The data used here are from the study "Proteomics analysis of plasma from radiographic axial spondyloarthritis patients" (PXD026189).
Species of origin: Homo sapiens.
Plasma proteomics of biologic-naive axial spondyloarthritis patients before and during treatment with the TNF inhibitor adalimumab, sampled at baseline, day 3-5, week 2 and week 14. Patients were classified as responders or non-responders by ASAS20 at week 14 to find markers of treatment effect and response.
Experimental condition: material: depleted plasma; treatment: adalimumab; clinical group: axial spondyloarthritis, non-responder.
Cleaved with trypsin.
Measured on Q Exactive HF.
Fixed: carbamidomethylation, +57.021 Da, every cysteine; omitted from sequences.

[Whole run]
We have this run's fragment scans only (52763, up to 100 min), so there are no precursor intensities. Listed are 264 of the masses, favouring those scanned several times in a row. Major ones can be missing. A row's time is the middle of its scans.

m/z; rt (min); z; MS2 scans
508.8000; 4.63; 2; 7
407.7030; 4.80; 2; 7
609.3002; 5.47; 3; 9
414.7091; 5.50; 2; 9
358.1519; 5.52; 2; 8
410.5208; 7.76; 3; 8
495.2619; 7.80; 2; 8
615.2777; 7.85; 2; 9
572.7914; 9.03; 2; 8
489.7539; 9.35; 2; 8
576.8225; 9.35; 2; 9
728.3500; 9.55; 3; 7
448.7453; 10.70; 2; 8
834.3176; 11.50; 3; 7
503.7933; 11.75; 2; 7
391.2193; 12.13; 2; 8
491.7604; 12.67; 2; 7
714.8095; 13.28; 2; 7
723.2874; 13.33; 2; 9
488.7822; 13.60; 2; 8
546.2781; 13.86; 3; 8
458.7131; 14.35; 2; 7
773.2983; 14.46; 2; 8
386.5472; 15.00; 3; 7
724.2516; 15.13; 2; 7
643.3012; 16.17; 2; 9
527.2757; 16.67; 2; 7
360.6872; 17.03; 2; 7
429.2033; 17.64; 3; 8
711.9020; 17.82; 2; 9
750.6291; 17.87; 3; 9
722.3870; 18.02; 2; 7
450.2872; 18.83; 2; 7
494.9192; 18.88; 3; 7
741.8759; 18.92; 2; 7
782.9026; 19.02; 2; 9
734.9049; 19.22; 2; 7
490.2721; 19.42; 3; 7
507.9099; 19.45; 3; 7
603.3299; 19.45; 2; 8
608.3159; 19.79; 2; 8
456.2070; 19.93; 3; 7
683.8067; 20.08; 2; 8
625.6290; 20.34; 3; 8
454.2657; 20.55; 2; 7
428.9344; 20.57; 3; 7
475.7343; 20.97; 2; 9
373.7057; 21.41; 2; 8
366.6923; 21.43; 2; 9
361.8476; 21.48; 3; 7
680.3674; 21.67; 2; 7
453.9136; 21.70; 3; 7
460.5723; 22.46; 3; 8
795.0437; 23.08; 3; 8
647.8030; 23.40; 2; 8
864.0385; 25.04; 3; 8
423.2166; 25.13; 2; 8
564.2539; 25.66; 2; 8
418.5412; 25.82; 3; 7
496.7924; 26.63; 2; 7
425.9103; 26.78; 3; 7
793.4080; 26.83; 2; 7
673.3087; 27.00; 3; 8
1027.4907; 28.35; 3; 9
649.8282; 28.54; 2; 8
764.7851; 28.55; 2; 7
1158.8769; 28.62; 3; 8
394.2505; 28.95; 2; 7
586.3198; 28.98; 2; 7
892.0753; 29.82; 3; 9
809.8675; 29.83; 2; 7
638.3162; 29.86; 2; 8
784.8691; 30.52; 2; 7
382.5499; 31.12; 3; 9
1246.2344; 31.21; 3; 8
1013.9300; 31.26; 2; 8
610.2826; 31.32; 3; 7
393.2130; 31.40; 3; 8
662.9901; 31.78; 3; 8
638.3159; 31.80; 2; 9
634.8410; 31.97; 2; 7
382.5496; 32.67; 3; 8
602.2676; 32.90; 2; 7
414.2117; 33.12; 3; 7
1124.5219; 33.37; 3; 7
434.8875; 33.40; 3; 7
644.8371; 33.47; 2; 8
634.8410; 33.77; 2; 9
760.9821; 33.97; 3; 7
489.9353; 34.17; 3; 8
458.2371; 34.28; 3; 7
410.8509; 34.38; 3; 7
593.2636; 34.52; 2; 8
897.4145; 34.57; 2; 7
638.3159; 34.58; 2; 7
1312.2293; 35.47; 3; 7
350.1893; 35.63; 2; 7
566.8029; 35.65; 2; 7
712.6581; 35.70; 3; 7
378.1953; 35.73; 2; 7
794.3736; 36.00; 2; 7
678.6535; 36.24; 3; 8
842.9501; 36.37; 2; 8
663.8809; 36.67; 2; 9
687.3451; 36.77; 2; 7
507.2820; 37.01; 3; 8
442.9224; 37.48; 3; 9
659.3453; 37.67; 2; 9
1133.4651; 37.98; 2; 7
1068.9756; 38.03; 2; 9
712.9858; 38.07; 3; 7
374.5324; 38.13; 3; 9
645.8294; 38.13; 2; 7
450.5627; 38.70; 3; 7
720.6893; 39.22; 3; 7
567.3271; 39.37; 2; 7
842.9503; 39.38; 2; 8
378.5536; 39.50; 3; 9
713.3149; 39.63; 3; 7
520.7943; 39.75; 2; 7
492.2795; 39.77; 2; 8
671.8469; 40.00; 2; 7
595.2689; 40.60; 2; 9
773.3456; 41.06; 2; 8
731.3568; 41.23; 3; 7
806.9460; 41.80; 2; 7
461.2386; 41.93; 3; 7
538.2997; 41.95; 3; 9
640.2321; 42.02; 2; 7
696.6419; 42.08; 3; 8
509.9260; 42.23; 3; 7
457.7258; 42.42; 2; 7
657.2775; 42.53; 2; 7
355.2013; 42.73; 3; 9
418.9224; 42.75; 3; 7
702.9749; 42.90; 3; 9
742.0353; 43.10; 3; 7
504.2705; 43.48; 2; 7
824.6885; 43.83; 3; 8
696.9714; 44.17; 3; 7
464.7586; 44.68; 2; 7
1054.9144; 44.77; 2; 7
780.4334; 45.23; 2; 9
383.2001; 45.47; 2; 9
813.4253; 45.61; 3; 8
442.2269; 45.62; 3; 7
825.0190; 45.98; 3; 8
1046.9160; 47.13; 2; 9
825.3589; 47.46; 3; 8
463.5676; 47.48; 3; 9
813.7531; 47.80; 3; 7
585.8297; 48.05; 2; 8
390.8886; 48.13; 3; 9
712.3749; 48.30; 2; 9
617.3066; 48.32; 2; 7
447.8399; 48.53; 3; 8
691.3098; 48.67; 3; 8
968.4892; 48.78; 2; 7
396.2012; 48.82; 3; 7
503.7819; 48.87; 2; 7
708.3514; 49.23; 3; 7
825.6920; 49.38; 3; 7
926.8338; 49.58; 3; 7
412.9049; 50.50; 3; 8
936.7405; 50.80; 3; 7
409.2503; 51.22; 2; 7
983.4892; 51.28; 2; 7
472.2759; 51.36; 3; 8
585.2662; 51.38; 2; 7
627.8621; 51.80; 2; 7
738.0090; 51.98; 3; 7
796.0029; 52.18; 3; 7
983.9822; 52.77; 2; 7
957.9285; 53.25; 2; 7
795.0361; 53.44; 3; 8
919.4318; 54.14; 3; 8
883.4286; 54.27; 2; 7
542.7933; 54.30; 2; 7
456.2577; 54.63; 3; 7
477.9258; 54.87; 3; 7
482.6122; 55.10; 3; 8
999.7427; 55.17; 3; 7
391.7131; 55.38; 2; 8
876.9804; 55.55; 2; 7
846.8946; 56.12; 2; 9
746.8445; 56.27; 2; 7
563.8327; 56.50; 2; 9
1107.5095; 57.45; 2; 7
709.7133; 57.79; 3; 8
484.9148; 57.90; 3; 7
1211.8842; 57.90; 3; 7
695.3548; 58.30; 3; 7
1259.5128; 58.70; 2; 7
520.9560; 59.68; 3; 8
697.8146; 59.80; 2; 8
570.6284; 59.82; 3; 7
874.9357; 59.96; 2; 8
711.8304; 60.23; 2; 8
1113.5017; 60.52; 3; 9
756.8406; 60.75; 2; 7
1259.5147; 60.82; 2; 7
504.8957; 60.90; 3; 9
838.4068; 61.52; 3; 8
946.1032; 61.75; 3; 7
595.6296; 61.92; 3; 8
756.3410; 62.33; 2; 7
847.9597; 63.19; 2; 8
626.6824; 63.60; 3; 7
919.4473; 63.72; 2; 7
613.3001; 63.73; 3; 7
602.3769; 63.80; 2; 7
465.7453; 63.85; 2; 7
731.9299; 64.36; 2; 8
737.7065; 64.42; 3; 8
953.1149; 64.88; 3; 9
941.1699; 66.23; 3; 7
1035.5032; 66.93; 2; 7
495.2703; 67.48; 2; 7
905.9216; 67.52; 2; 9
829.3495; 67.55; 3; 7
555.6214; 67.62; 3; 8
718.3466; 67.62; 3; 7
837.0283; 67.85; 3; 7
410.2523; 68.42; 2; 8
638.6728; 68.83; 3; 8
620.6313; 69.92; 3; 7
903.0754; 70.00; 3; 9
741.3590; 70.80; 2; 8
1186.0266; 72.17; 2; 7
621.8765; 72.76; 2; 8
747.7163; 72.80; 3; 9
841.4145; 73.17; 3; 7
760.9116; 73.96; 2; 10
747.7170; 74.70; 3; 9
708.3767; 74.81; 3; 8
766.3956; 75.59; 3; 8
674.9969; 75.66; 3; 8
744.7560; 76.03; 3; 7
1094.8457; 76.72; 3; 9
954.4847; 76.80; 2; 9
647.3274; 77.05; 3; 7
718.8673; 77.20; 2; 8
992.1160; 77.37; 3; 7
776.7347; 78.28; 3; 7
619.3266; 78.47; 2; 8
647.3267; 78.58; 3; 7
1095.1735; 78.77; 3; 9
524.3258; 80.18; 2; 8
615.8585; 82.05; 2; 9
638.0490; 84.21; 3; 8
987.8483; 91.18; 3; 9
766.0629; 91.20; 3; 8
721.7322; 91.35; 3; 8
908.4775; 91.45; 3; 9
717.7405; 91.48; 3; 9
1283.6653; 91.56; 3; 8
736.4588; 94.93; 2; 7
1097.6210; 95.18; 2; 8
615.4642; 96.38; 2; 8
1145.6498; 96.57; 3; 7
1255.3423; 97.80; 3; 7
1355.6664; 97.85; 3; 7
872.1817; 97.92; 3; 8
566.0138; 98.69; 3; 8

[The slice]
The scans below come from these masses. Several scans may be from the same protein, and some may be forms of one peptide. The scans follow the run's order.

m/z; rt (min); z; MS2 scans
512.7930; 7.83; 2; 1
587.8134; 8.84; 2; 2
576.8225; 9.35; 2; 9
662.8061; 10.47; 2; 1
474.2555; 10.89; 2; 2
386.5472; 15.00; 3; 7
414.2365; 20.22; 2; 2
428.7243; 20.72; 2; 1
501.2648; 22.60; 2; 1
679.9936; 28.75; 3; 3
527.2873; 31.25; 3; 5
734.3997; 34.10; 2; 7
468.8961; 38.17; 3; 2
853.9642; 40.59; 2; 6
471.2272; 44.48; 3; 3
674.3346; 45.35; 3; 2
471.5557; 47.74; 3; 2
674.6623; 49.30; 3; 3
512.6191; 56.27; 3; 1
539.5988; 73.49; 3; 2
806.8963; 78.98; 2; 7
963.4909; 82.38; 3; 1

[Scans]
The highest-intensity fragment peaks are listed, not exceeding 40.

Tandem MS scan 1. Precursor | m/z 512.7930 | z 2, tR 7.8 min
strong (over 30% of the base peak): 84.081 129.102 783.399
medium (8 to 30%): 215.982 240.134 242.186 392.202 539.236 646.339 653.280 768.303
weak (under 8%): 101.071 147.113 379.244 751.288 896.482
Candidate sequences:
* KLHELQEK, high
Ions assigned: 84.081 (imm K-NH3), 101.071 (imm Q), 129.102 (y_1-H2O), 147.113 (y_1), 242.186 (b_2), 379.244 (b_3), 392.202 (y_6^2+), 646.339 (y_5), 783.399 (y_6), 896.482 (y_7)

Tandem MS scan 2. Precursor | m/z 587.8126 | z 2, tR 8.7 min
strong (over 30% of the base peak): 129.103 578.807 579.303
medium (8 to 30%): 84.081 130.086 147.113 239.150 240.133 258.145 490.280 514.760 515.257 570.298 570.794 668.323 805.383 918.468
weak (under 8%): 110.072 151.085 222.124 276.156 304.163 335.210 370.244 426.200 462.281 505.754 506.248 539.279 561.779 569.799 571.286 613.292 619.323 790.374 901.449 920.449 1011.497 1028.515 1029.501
Candidate sequences:
* QKLHELQEK with a sodium ion in place of a proton (+21.982 Da); the site is not settled, fairly high
Ions assigned: 84.081 (imm K-NH3), 110.072 (imm H), 129.103 (y_1-H2O), 130.086 (y_1-NH3), 147.113 (y_1), 239.150 (b_2-H2O), 240.133 (b_2-NH3), 370.244 (b_3), 426.200 (y_3), 490.280 (b_4-NH3), 505.754 (b_8-H2O^2+), 506.248 (b_8-NH3^2+), 514.760 (b_8^2+), 515.257 (b_8^2+ iso1), 539.279 (y_4), 578.807 (parent-H2O^2+), 579.303 (parent-NH3^2+), 619.323 (b_5-NH3), 668.323 (y_5), 805.383 (y_6), 901.449 (y_7-NH3), 918.468 (y_7), 1011.497 (b_8-NH3), 1028.515 (b_8)

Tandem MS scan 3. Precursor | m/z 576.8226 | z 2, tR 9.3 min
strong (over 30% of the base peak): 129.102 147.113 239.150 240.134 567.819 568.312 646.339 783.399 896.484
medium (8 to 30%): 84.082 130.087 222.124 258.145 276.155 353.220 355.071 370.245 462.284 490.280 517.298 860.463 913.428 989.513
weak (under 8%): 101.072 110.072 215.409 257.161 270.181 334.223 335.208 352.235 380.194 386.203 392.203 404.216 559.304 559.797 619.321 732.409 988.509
Relative to scan 2, this peptide measures about 21.98 Da lighter. The peaks in common include scan 2's b_3 and y_1. Shifted by that mass: that scan's y_3 to 404.216, y_4 to 517.298, y_5 to 646.339, y_6 to 783.399, y_7 to 896.484.
Candidate sequences:
* QKLHELQEK, high
Ions assigned: 84.082 (imm K-NH3), 101.072 (a_1), 110.072 (imm H), 129.102 (y_1-H2O), 130.087 (y_1-NH3), 147.113 (y_1), 239.150 (b_2-H2O), 240.134 (b_2-NH3), 257.161 (b_2), 258.145 (y_2-H2O), 276.155 (y_2), 352.235 (b_3-H2O), 353.220 (b_3-NH3), 370.245 (b_3), 380.194 (internal-LHE), 386.203 (y_3-H2O), 392.203 (y_6^2+), 404.216 (y_3), 490.280 (b_4-NH3), 517.298 (y_4), 567.819 (parent-H2O^2+), 568.312 (parent-NH3^2+), 619.321 (b_5-NH3), 646.339 (y_5), 732.409 (b_6-NH3), 783.399 (y_6), 860.463 (b_7-NH3), 896.484 (y_7), 989.513 (b_8-NH3)

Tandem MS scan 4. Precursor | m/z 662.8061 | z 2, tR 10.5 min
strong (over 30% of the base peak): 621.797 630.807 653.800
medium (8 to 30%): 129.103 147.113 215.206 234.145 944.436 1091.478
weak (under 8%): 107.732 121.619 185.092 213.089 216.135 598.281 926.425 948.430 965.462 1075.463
Candidate sequences:
* ETEGLRQ[+0.9840]EM[+15.9949]SK, fairly high
Ions assigned: 129.103 (y_1-H2O), 147.113 (y_1), 213.089 (b_2-H2O), 216.135 (y_2-H2O), 234.145 (y_2), 598.281 (y_10^2+), 630.807 (parent-CH4SO^2+), 653.800 (parent-H2O^2+), 926.425 (b_8-H2O), 944.436 (b_8), 948.430 (y_8-NH3), 965.462 (y_8), 1091.478 (b_9)

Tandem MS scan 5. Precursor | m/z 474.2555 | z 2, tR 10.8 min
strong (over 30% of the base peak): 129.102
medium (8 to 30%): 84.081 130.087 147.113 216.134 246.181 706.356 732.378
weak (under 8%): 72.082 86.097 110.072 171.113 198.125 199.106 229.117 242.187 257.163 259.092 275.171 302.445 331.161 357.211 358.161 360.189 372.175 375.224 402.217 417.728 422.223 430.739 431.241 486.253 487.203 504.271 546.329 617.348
Candidate sequences:
* SKDLEEVK, high
Ions assigned: 72.082 (imm V), 84.081 (imm K-NH3), 86.097 (imm L/I), 129.102 (y_1-H2O), 130.087 (y_1-NH3), 147.113 (y_1), 198.125 (b_2-H2O), 199.106 (b_2-NH3), 216.134 (b_2), 246.181 (y_2), 331.161 (b_3), 357.211 (y_3-H2O), 358.161 (internal-DLE), 372.175 (internal-LEE), 375.224 (y_3), 422.223 (y_7-NH3^2+), 430.739 (y_7^2+), 431.241 (y_7^2+ iso1), 486.253 (y_4-H2O), 487.203 (internal-DLEE), 504.271 (y_4), 617.348 (y_5), 732.378 (y_6)

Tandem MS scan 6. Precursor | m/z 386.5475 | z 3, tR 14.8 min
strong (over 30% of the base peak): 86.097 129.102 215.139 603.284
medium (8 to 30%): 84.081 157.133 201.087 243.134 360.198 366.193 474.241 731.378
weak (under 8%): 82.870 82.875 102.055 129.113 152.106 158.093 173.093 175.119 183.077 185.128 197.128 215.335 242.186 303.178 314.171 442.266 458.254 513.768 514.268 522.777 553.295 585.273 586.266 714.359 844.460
Candidate sequences:
* LEALKENGGAR, high
Ions assigned: 84.081 (imm K-NH3), 86.097 (imm L/I), 102.055 (imm E), 129.113 (imm R), 157.133 (internal-AL-CO), 158.093 (y_1-NH3), 173.093 (internal-EA-CO), 175.119 (y_1), 183.077 (internal-EA-H2O), 185.128 (internal-AL), 201.087 (internal-EA), 215.139 (a_2), 242.186 (internal-LK), 243.134 (b_2), 303.178 (y_3), 314.171 (b_3), 360.198 (y_4), 366.193 (y_7^2+), 442.266 (internal-EALK), 458.254 (y_9^2+), 474.241 (y_5), 513.768 (y_10-H2O^2+), 514.268 (y_10-H2O^2+ iso1), 522.777 (y_10^2+), 585.273 (y_6-H2O), 603.284 (y_6), 714.359 (y_7-NH3), 731.378 (y_7), 844.460 (y_8)

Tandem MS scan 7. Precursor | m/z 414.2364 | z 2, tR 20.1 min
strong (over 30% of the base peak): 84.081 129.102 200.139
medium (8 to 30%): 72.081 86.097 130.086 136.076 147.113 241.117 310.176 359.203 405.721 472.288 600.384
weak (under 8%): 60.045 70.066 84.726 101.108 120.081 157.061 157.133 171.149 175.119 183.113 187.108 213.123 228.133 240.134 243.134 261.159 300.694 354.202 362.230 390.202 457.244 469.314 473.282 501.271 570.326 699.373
Candidate sequences:
* KIEFPPP, medium
* KEAPAPSK, very low
The evidence is split between these peptides.
Ions assigned (first sequence): 70.066 (imm P), 84.081 (imm K-NH3), 86.097 (imm L/I), 101.108 (a_1), 120.081 (imm F), 213.123 (y_2), 310.176 (y_3), 354.202 (b_3-NH3), 405.721 (parent-NH3^2+), 457.244 (y_4), 501.271 (b_4-NH3), 699.373 (y_6)

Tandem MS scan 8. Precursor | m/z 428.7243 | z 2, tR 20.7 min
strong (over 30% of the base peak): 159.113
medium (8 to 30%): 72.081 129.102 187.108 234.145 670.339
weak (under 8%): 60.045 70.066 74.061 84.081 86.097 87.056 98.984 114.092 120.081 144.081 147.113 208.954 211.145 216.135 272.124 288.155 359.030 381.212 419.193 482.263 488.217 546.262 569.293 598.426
Candidate sequences:
* SVTSTFSK, high
Ions assigned: 60.045 (a_1), 72.081 (imm V), 74.061 (imm T), 84.081 (imm K-NH3), 120.081 (imm F), 129.102 (y_1-H2O), 147.113 (y_1), 159.113 (a_2), 187.108 (b_2), 216.135 (y_2-H2O), 234.145 (y_2), 288.155 (b_3), 381.212 (y_3), 482.263 (y_4), 569.293 (y_5), 670.339 (y_6)

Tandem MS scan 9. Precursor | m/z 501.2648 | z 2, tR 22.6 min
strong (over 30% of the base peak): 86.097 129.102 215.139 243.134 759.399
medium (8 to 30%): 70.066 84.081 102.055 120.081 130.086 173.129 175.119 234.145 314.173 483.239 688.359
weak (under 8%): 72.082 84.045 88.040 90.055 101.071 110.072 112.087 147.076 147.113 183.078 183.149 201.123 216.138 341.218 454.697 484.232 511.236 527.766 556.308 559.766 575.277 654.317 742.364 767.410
Compared with scan 6, the neutral mass is about 156.11 Da lighter. Shared peaks include that scan's b_2 and b_3. Moved by the same mass: scan 6's y_3 to 147.076 (y_2 here), y_7 to 575.277 (y_6 here), y_8 to 688.359 (y_7 here).
Candidate sequences:
* LEALKENGGA, high
Ions assigned: 84.045 (imm E-H2O), 84.081 (imm K-NH3), 86.097 (imm L/I), 90.055 (y_1), 102.055 (imm E), 147.076 (y_2), 215.139 (a_2), 243.134 (b_2), 314.173 (b_3), 575.277 (y_6), 688.359 (y_7), 742.364 (y_8-NH3), 759.399 (y_8)

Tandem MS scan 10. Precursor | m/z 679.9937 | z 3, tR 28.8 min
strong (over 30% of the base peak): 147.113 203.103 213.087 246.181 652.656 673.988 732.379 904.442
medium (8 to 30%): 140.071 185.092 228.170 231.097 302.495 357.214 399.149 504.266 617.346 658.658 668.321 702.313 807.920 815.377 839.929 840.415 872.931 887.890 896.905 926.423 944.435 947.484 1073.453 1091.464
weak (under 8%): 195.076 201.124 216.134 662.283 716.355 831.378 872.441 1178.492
Against scan 4, this peptide measures about 713.36 Da heavier. The peaks in common include that scan's b_8, b_9 and y_1.
Candidate sequences:
* ETEGLRQ[+0.9840]EM[+15.9949]SKDLEEVK, fairly high
Ions assigned: 147.113 (y_1), 203.103 (a_2), 213.087 (b_2-H2O), 216.134 (internal-SK), 228.170 (y_2-H2O), 231.097 (b_2), 246.181 (y_2), 357.214 (y_3-H2O), 399.149 (b_4-H2O), 504.266 (y_4), 617.346 (y_5), 658.658 (parent-CH4SO^3+), 673.988 (parent-H2O^3+), 702.313 (b_12-H2O^2+), 732.379 (y_6), 807.920 (y_14-CH4SO^2+), 815.377 (b_7), 839.929 (y_14^2+), 872.441 (y_15-CH4SO^2+), 887.890 (b_15-H2O^2+), 896.905 (b_15^2+), 904.442 (y_15^2+), 926.423 (b_8-H2O), 944.435 (b_8), 1073.453 (b_9-H2O), 1091.464 (b_9), 1178.492 (b_10)

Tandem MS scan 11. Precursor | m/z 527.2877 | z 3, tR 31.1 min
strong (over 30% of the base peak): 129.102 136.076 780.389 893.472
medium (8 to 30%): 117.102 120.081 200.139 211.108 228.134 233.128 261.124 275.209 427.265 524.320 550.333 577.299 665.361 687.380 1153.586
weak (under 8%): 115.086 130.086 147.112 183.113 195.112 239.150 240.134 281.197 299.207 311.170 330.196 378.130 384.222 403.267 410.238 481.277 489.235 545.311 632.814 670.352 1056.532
Candidate sequences:
* AKVQPYLDDFQKK, high
Ions assigned: 120.081 (imm F), 129.102 (y_1-H2O), 130.086 (y_1-NH3), 136.076 (imm Y), 147.112 (y_1), 183.113 (b_2-NH3), 200.139 (b_2), 228.134 (internal-VQ), 233.128 (internal-PY-CO), 261.124 (internal-PY), 275.209 (y_2), 281.197 (b_3-H2O), 299.207 (b_3), 378.130 (internal-DDF), 403.267 (y_3), 410.238 (b_4-NH3), 427.265 (b_4), 489.235 (internal-PYLD), 524.320 (b_5), 550.333 (y_4), 577.299 (y_9^2+), 632.814 (y_10-NH3^2+), 665.361 (y_5), 670.352 (b_6-NH3), 687.380 (b_6), 780.389 (y_6), 893.472 (y_7), 1056.532 (y_8), 1153.586 (y_9)

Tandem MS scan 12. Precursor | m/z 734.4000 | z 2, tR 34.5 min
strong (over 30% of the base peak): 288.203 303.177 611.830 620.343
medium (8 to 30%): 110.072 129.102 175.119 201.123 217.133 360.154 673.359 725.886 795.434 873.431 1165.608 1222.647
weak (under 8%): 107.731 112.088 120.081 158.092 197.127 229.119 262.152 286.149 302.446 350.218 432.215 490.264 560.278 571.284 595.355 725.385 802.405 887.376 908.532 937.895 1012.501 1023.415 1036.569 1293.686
Candidate sequences:
* VEPLRAELQEGAR, high
Ions assigned: 112.088 (imm R-NH3), 158.092 (y_1-NH3), 175.119 (y_1), 201.123 (a_2), 229.119 (b_2), 286.149 (y_3-NH3), 303.177 (y_3), 432.215 (y_4), 560.278 (y_5), 595.355 (b_5), 611.830 (b_11^2+), 620.343 (y_11^2+), 673.359 (y_6), 725.385 (parent-H2O^2+), 725.886 (parent-NH3^2+), 795.434 (b_7), 802.405 (y_7), 873.431 (y_8), 908.532 (b_8), 1012.501 (y_9-NH3), 1036.569 (b_9), 1165.608 (b_10), 1222.647 (b_11), 1293.686 (b_12)

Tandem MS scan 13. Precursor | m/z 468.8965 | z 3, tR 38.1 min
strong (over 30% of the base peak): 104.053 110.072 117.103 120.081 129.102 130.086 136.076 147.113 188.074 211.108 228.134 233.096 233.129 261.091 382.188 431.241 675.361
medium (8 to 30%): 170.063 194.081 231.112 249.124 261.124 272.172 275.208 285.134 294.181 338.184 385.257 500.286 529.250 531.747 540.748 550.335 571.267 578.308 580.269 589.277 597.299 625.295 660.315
Relative to scan 11, this peptide measures about 175.17 Da lighter. Recurring here: scan 11's y_1, y_2 and y_4.
Candidate sequences:
* VQPYLDDFQKK and an aluminium ion in place of three protons (+23.958 Da), position not fixed by the fragments, fairly high
Ions assigned: 120.081 (imm F), 129.102 (y_1-H2O), 130.086 (y_1-NH3), 136.076 (imm Y), 147.113 (y_1), 211.108 (b_2-NH3), 228.134 (b_2), 275.208 (y_2), 385.257 (y_3-H2O), 531.747 (y_8-H2O^2+), 540.748 (y_8^2+), 550.335 (y_4), 580.269 (y_9-H2O^2+), 589.277 (y_9^2+)

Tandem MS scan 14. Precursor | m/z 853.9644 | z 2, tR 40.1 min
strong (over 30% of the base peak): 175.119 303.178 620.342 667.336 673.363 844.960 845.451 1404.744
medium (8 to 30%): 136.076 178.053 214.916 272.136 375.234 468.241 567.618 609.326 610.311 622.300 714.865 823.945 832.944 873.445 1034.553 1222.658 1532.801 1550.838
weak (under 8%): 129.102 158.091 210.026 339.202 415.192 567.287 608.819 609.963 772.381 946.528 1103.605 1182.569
Candidate sequences:
* Q[-17.0265]KVEPLRAELQEGAR, very low
Ions assigned: 158.091 (y_1-NH3), 175.119 (y_1), 303.178 (y_3), 339.202 (b_3), 415.192 (y_4-NH3), 468.241 (b_4), 620.342 (y_11^2+), 673.363 (y_6), 844.960 (parent-H2O^2+), 845.451 (parent-NH3^2+), 873.445 (y_8), 1034.553 (b_9), 1222.658 (y_11-NH3), 1404.744 (b_12), 1532.801 (b_14)

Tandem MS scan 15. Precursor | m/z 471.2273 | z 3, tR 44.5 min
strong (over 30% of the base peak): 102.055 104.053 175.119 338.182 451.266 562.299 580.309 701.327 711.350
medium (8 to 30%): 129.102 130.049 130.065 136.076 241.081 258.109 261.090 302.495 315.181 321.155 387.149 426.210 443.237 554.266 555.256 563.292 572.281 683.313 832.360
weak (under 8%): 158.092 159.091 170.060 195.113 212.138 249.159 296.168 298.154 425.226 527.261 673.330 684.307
Candidate sequences:
* KWQEEMELYR, high
Ions assigned: 102.055 (imm E), 104.053 (imm M), 136.076 (imm Y), 158.092 (b_2^2+), 159.091 (imm W), 175.119 (y_1), 258.109 (internal-QE), 261.090 (internal-EM), 298.154 (b_2-NH3), 315.181 (b_2), 321.155 (y_2-NH3), 338.182 (y_2), 387.149 (internal-QEE), 425.226 (b_3-H2O), 426.210 (b_3-NH3), 443.237 (b_3), 451.266 (y_3), 554.266 (b_4-H2O), 555.256 (b_4-NH3), 562.299 (y_4-H2O), 572.281 (b_4), 580.309 (y_4), 673.330 (a_5), 683.313 (b_5-H2O), 701.327 (b_5), 711.350 (y_5), 832.360 (b_6)

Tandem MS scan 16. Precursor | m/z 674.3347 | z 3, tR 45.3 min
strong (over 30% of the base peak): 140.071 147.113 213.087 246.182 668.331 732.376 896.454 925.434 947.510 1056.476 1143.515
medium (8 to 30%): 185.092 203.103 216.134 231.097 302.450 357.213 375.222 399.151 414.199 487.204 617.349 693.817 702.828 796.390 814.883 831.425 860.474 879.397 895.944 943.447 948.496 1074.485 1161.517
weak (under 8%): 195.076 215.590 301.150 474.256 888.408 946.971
Relative to scan 5, this peptide measures about 1073.49 Da heavier. Recurring here: that scan's y_1, y_2, y_3, y_5 and y_6.
Candidate sequences:
* ETEGLRQEMSKDLEEVK, high
Ions assigned: 147.113 (y_1), 203.103 (a_2), 213.087 (b_2-H2O), 216.134 (internal-SK), 231.097 (b_2), 246.182 (y_2), 357.213 (y_3-H2O), 375.222 (y_3), 399.151 (b_4-H2O), 474.256 (y_8^2+), 487.204 (internal-DLEE), 617.349 (y_5), 668.331 (y_11^2+), 693.817 (b_12-H2O^2+), 702.828 (b_12^2+), 732.376 (y_6), 796.390 (b_7-H2O), 814.883 (b_14-H2O^2+), 831.425 (y_14^2+), 860.474 (y_7), 879.397 (b_15-H2O^2+), 888.408 (b_15^2+), 895.944 (y_15^2+), 896.454 (y_15^2+ iso1), 925.434 (b_8-H2O), 943.447 (b_8), 947.510 (y_8), 1056.476 (b_9-H2O), 1074.485 (b_9), 1143.515 (b_10-H2O), 1161.517 (b_10)

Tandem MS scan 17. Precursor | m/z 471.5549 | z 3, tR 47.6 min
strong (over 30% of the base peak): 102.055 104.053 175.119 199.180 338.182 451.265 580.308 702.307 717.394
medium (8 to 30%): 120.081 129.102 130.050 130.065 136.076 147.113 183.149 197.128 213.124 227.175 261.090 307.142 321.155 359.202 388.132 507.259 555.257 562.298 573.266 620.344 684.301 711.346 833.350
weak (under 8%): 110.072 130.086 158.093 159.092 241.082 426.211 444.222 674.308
Relative to scan 15, this peptide measures about 0.98 Da heavier. Recurring here: scan 15's b_2^2+, y_1, y_2, y_3, y_4 and y_5. Moved by the same mass: that scan's b_3 to 444.222, b_4 to 573.266, b_5 to 702.307, b_6 to 833.350.
Candidate sequences:
* KWQ[+0.9840]EEMELYR, fairly high
Ions assigned: 102.055 (imm E), 104.053 (imm M), 136.076 (imm Y), 158.093 (b_2^2+), 159.092 (imm W), 175.119 (y_1), 261.090 (internal-EM), 321.155 (y_2-NH3), 338.182 (y_2), 388.132 (internal-Q[+0.9840]EE), 426.211 (b_3-H2O), 444.222 (b_3), 451.265 (y_3), 555.257 (b_4-H2O), 562.298 (y_4-H2O), 573.266 (b_4), 580.308 (y_4), 684.301 (b_5-H2O), 702.307 (b_5), 711.346 (y_5), 833.350 (b_6)

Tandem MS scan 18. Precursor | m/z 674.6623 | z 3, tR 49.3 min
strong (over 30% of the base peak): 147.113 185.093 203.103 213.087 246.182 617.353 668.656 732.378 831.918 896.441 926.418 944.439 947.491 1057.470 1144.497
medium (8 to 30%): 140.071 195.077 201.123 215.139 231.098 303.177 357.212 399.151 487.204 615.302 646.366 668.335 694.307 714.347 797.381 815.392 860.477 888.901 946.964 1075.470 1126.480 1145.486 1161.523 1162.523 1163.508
Relative to scan 16, the neutral mass is about 0.98 Da heavier. The peaks in common include scan 16's b_2, y_1, y_2, y_5, y_6, y_7 and y_8. Shifted by that mass, divided by the ion's charge: scan 16's b_8 to 944.439, b_9 to 1075.470, b_10 to 1162.523, b_15^2+ to 888.901, y_14^2+ to 831.918.
Candidate sequences:
* ETEGLRQ[+0.9840]EMSKDLEEVK, fairly high
Ions assigned: 147.113 (y_1), 203.103 (a_2), 213.087 (b_2-H2O), 231.098 (b_2), 246.182 (y_2), 357.212 (y_3-H2O), 399.151 (b_4-H2O), 487.204 (internal-DLEE), 617.353 (y_5), 668.335 (b_6-H2O), 668.656 (parent-H2O^3+), 694.307 (b_12-H2O^2+), 732.378 (y_6), 797.381 (b_7-H2O), 815.392 (b_7), 831.918 (y_14^2+), 860.477 (y_7), 888.901 (b_15^2+), 896.441 (y_15^2+), 926.418 (b_8-H2O), 944.439 (b_8), 946.964 (y_16^2+), 947.491 (y_8), 1057.470 (b_9-H2O), 1075.470 (b_9), 1144.497 (b_10-H2O), 1145.486 (b_10-NH3), 1162.523 (b_10)

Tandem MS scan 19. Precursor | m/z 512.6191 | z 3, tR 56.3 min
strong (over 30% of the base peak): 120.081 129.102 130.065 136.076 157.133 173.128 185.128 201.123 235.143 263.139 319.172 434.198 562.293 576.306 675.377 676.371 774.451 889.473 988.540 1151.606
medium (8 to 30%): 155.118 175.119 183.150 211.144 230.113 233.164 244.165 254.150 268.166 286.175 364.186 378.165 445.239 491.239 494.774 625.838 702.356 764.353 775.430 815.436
Candidate sequences:
* LATVYVDVLKDSGR, high
Ions assigned: 136.076 (imm Y), 157.133 (a_2), 173.128 (internal-TV-CO), 175.119 (y_1), 185.128 (b_2), 201.123 (internal-TV), 235.143 (internal-VY-CO), 263.139 (internal-VY), 268.166 (b_3-H2O), 286.175 (b_3), 319.172 (y_3), 364.186 (internal-TVY), 378.165 (internal-YVD), 434.198 (y_4), 445.239 (y_8^2+), 494.774 (y_9^2+), 562.293 (y_5), 576.306 (y_10^2+), 625.838 (y_11^2+), 675.377 (y_6), 774.451 (y_7), 889.473 (y_8), 988.540 (y_9), 1151.606 (y_10)

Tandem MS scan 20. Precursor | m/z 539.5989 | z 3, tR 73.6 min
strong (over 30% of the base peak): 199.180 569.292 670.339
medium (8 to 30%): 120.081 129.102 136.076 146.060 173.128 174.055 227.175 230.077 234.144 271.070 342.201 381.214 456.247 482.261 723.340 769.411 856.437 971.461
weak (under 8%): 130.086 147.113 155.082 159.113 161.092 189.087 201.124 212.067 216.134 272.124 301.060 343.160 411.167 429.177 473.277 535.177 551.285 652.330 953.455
Compared with scan 8, the neutral mass is about 760.34 Da heavier. Shared peaks include scan 8's y_1, y_2, y_3, y_4, y_5 and y_6.
Candidate sequences:
* LLDNW[+3.9949]DSVTSTFSK, fairly high
Ions assigned: 120.081 (imm F), 129.102 (y_1-H2O), 130.086 (y_1-NH3), 147.113 (y_1), 161.092 (internal-TS-CO), 173.128 (internal-VT-CO), 189.087 (internal-TS), 199.180 (a_2), 201.124 (internal-VT), 216.134 (y_2-H2O), 227.175 (b_2), 230.077 (internal-DN), 234.144 (y_2), 342.201 (b_3), 343.160 (internal-LDN), 381.214 (y_3), 456.247 (b_4), 482.261 (y_4), 535.177 (internal-DNW[+3.9949]D), 551.285 (y_5-H2O), 569.292 (y_5), 652.330 (y_6-H2O), 670.339 (y_6), 769.411 (y_7), 856.437 (y_8), 953.455 (y_9-H2O), 971.461 (y_9)

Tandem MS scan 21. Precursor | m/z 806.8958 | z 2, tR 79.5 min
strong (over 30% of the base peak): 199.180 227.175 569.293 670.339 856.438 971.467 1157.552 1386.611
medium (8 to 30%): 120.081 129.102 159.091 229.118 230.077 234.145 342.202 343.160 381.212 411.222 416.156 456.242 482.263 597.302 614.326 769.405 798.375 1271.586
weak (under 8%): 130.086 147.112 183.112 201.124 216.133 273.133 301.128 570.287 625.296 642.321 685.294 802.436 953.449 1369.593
Compared with scan 20, this peptide measures about 4.00 Da lighter. The peaks in common include that scan's y_2, y_3, y_4, y_5, y_6, y_7, y_8 and y_9.
Candidate sequences:
* LLDNWDSVTSTFSK, high
Ions assigned: 120.081 (imm F), 129.102 (y_1-H2O), 130.086 (y_1-NH3), 147.112 (y_1), 159.091 (imm W), 183.112 (internal-VT-H2O), 199.180 (a_2), 201.124 (internal-VT), 216.133 (y_2-H2O), 227.175 (b_2), 229.118 (internal-LD), 230.077 (internal-DN), 234.145 (y_2), 273.133 (internal-NW-CO), 301.128 (internal-NW), 342.202 (b_3), 343.160 (internal-LDN), 381.212 (y_3), 416.156 (internal-DNW), 456.242 (b_4), 482.263 (y_4), 569.293 (y_5), 614.326 (a_5), 625.296 (b_5-NH3), 642.321 (b_5), 670.339 (y_6), 685.294 (y_12-NH3^2+), 769.405 (y_7), 798.375 (parent-NH3^2+), 856.438 (y_8), 953.449 (y_9-H2O), 971.467 (y_9), 1157.552 (y_10), 1271.586 (y_11), 1369.593 (y_12-NH3), 1386.611 (y_12)

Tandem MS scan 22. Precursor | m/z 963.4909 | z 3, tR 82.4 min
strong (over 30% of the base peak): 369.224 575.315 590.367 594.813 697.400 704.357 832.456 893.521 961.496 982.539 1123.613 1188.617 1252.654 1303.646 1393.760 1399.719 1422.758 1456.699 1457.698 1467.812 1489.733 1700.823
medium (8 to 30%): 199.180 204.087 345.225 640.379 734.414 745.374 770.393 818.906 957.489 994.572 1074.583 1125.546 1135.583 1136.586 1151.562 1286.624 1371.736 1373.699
Candidate sequences:
* LREQLGPVTQ[+0.9840]EFWDNLEKETEGLR, high
Ions assigned: 345.225 (y_3), 575.315 (y_5), 594.813 (y_10^2+), 640.379 (b_5), 697.400 (b_6), 704.357 (y_6), 745.374 (y_12^2+), 818.906 (y_13^2+), 832.456 (y_7), 893.521 (b_8), 957.489 (parent-H2O^3+), 961.496 (y_8), 994.572 (b_9), 1074.583 (y_9), 1123.613 (b_10), 1188.617 (y_10), 1252.654 (b_11), 1286.624 (y_11-NH3), 1303.646 (y_11), 1371.736 (a_12), 1399.719 (b_12), 1489.733 (y_12), 1700.823 (b_14)

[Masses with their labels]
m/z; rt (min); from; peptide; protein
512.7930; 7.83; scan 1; KLHELQEK; APOA1
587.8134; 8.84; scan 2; QKLHELQEK + a sodium ion in place of a proton (+21.982 Da) (site open); APOA1
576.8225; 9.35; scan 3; QKLHELQEK; APOA1
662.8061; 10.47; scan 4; ETEGLRQ[+0.9840]EM[+15.9949]SK; APOA1
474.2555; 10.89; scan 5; SKDLEEVK; APOA1
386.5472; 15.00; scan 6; LEALKENGGAR; APOA1
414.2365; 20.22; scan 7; KIEFPPP (uncertain); PSMC5, if the peptide is right
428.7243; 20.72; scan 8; SVTSTFSK; APOA1
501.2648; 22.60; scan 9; LEALKENGGA; APOA1
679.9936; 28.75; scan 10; ETEGLRQ[+0.9840]EM[+15.9949]SKDLEEVK; APOA1
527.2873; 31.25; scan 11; AKVQPYLDDFQKK; APOA1
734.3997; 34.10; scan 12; VEPLRAELQEGAR; APOA1
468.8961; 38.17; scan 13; VQPYLDDFQKK with an aluminium ion in place of three protons (+23.958 Da) (unlocalised); APOA1
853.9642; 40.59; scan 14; Q[-17.0265]KVEPLRAELQEGAR (only a guess); APOA1, if the peptide is right
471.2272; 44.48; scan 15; KWQEEMELYR; APOA1
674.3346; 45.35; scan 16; ETEGLRQEMSKDLEEVK; APOA1
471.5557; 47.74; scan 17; KWQ[+0.9840]EEMELYR; APOA1
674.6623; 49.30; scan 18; ETEGLRQ[+0.9840]EMSKDLEEVK; APOA1
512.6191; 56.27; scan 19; LATVYVDVLKDSGR; APOA1
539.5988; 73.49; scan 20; LLDNW[+3.9949]DSVTSTFSK; APOA1
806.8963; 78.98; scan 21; LLDNWDSVTSTFSK; APOA1
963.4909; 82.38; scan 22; LREQLGPVTQ[+0.9840]EFWDNLEKETEGLR; APOA1

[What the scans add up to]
- Scans 1, 2, 3, 4, 5, 6, 8, 9, 10, 11, 12, 13, 15, 16, 17, 18, 19, 20, 21 and 22: 15 peptides of Apolipoprotein A-I (APOA1, P02647). These scans cover residues 38-51, 70-140, 143-164 and 202-212 of its 267 residues. Scan 14 may belong here too.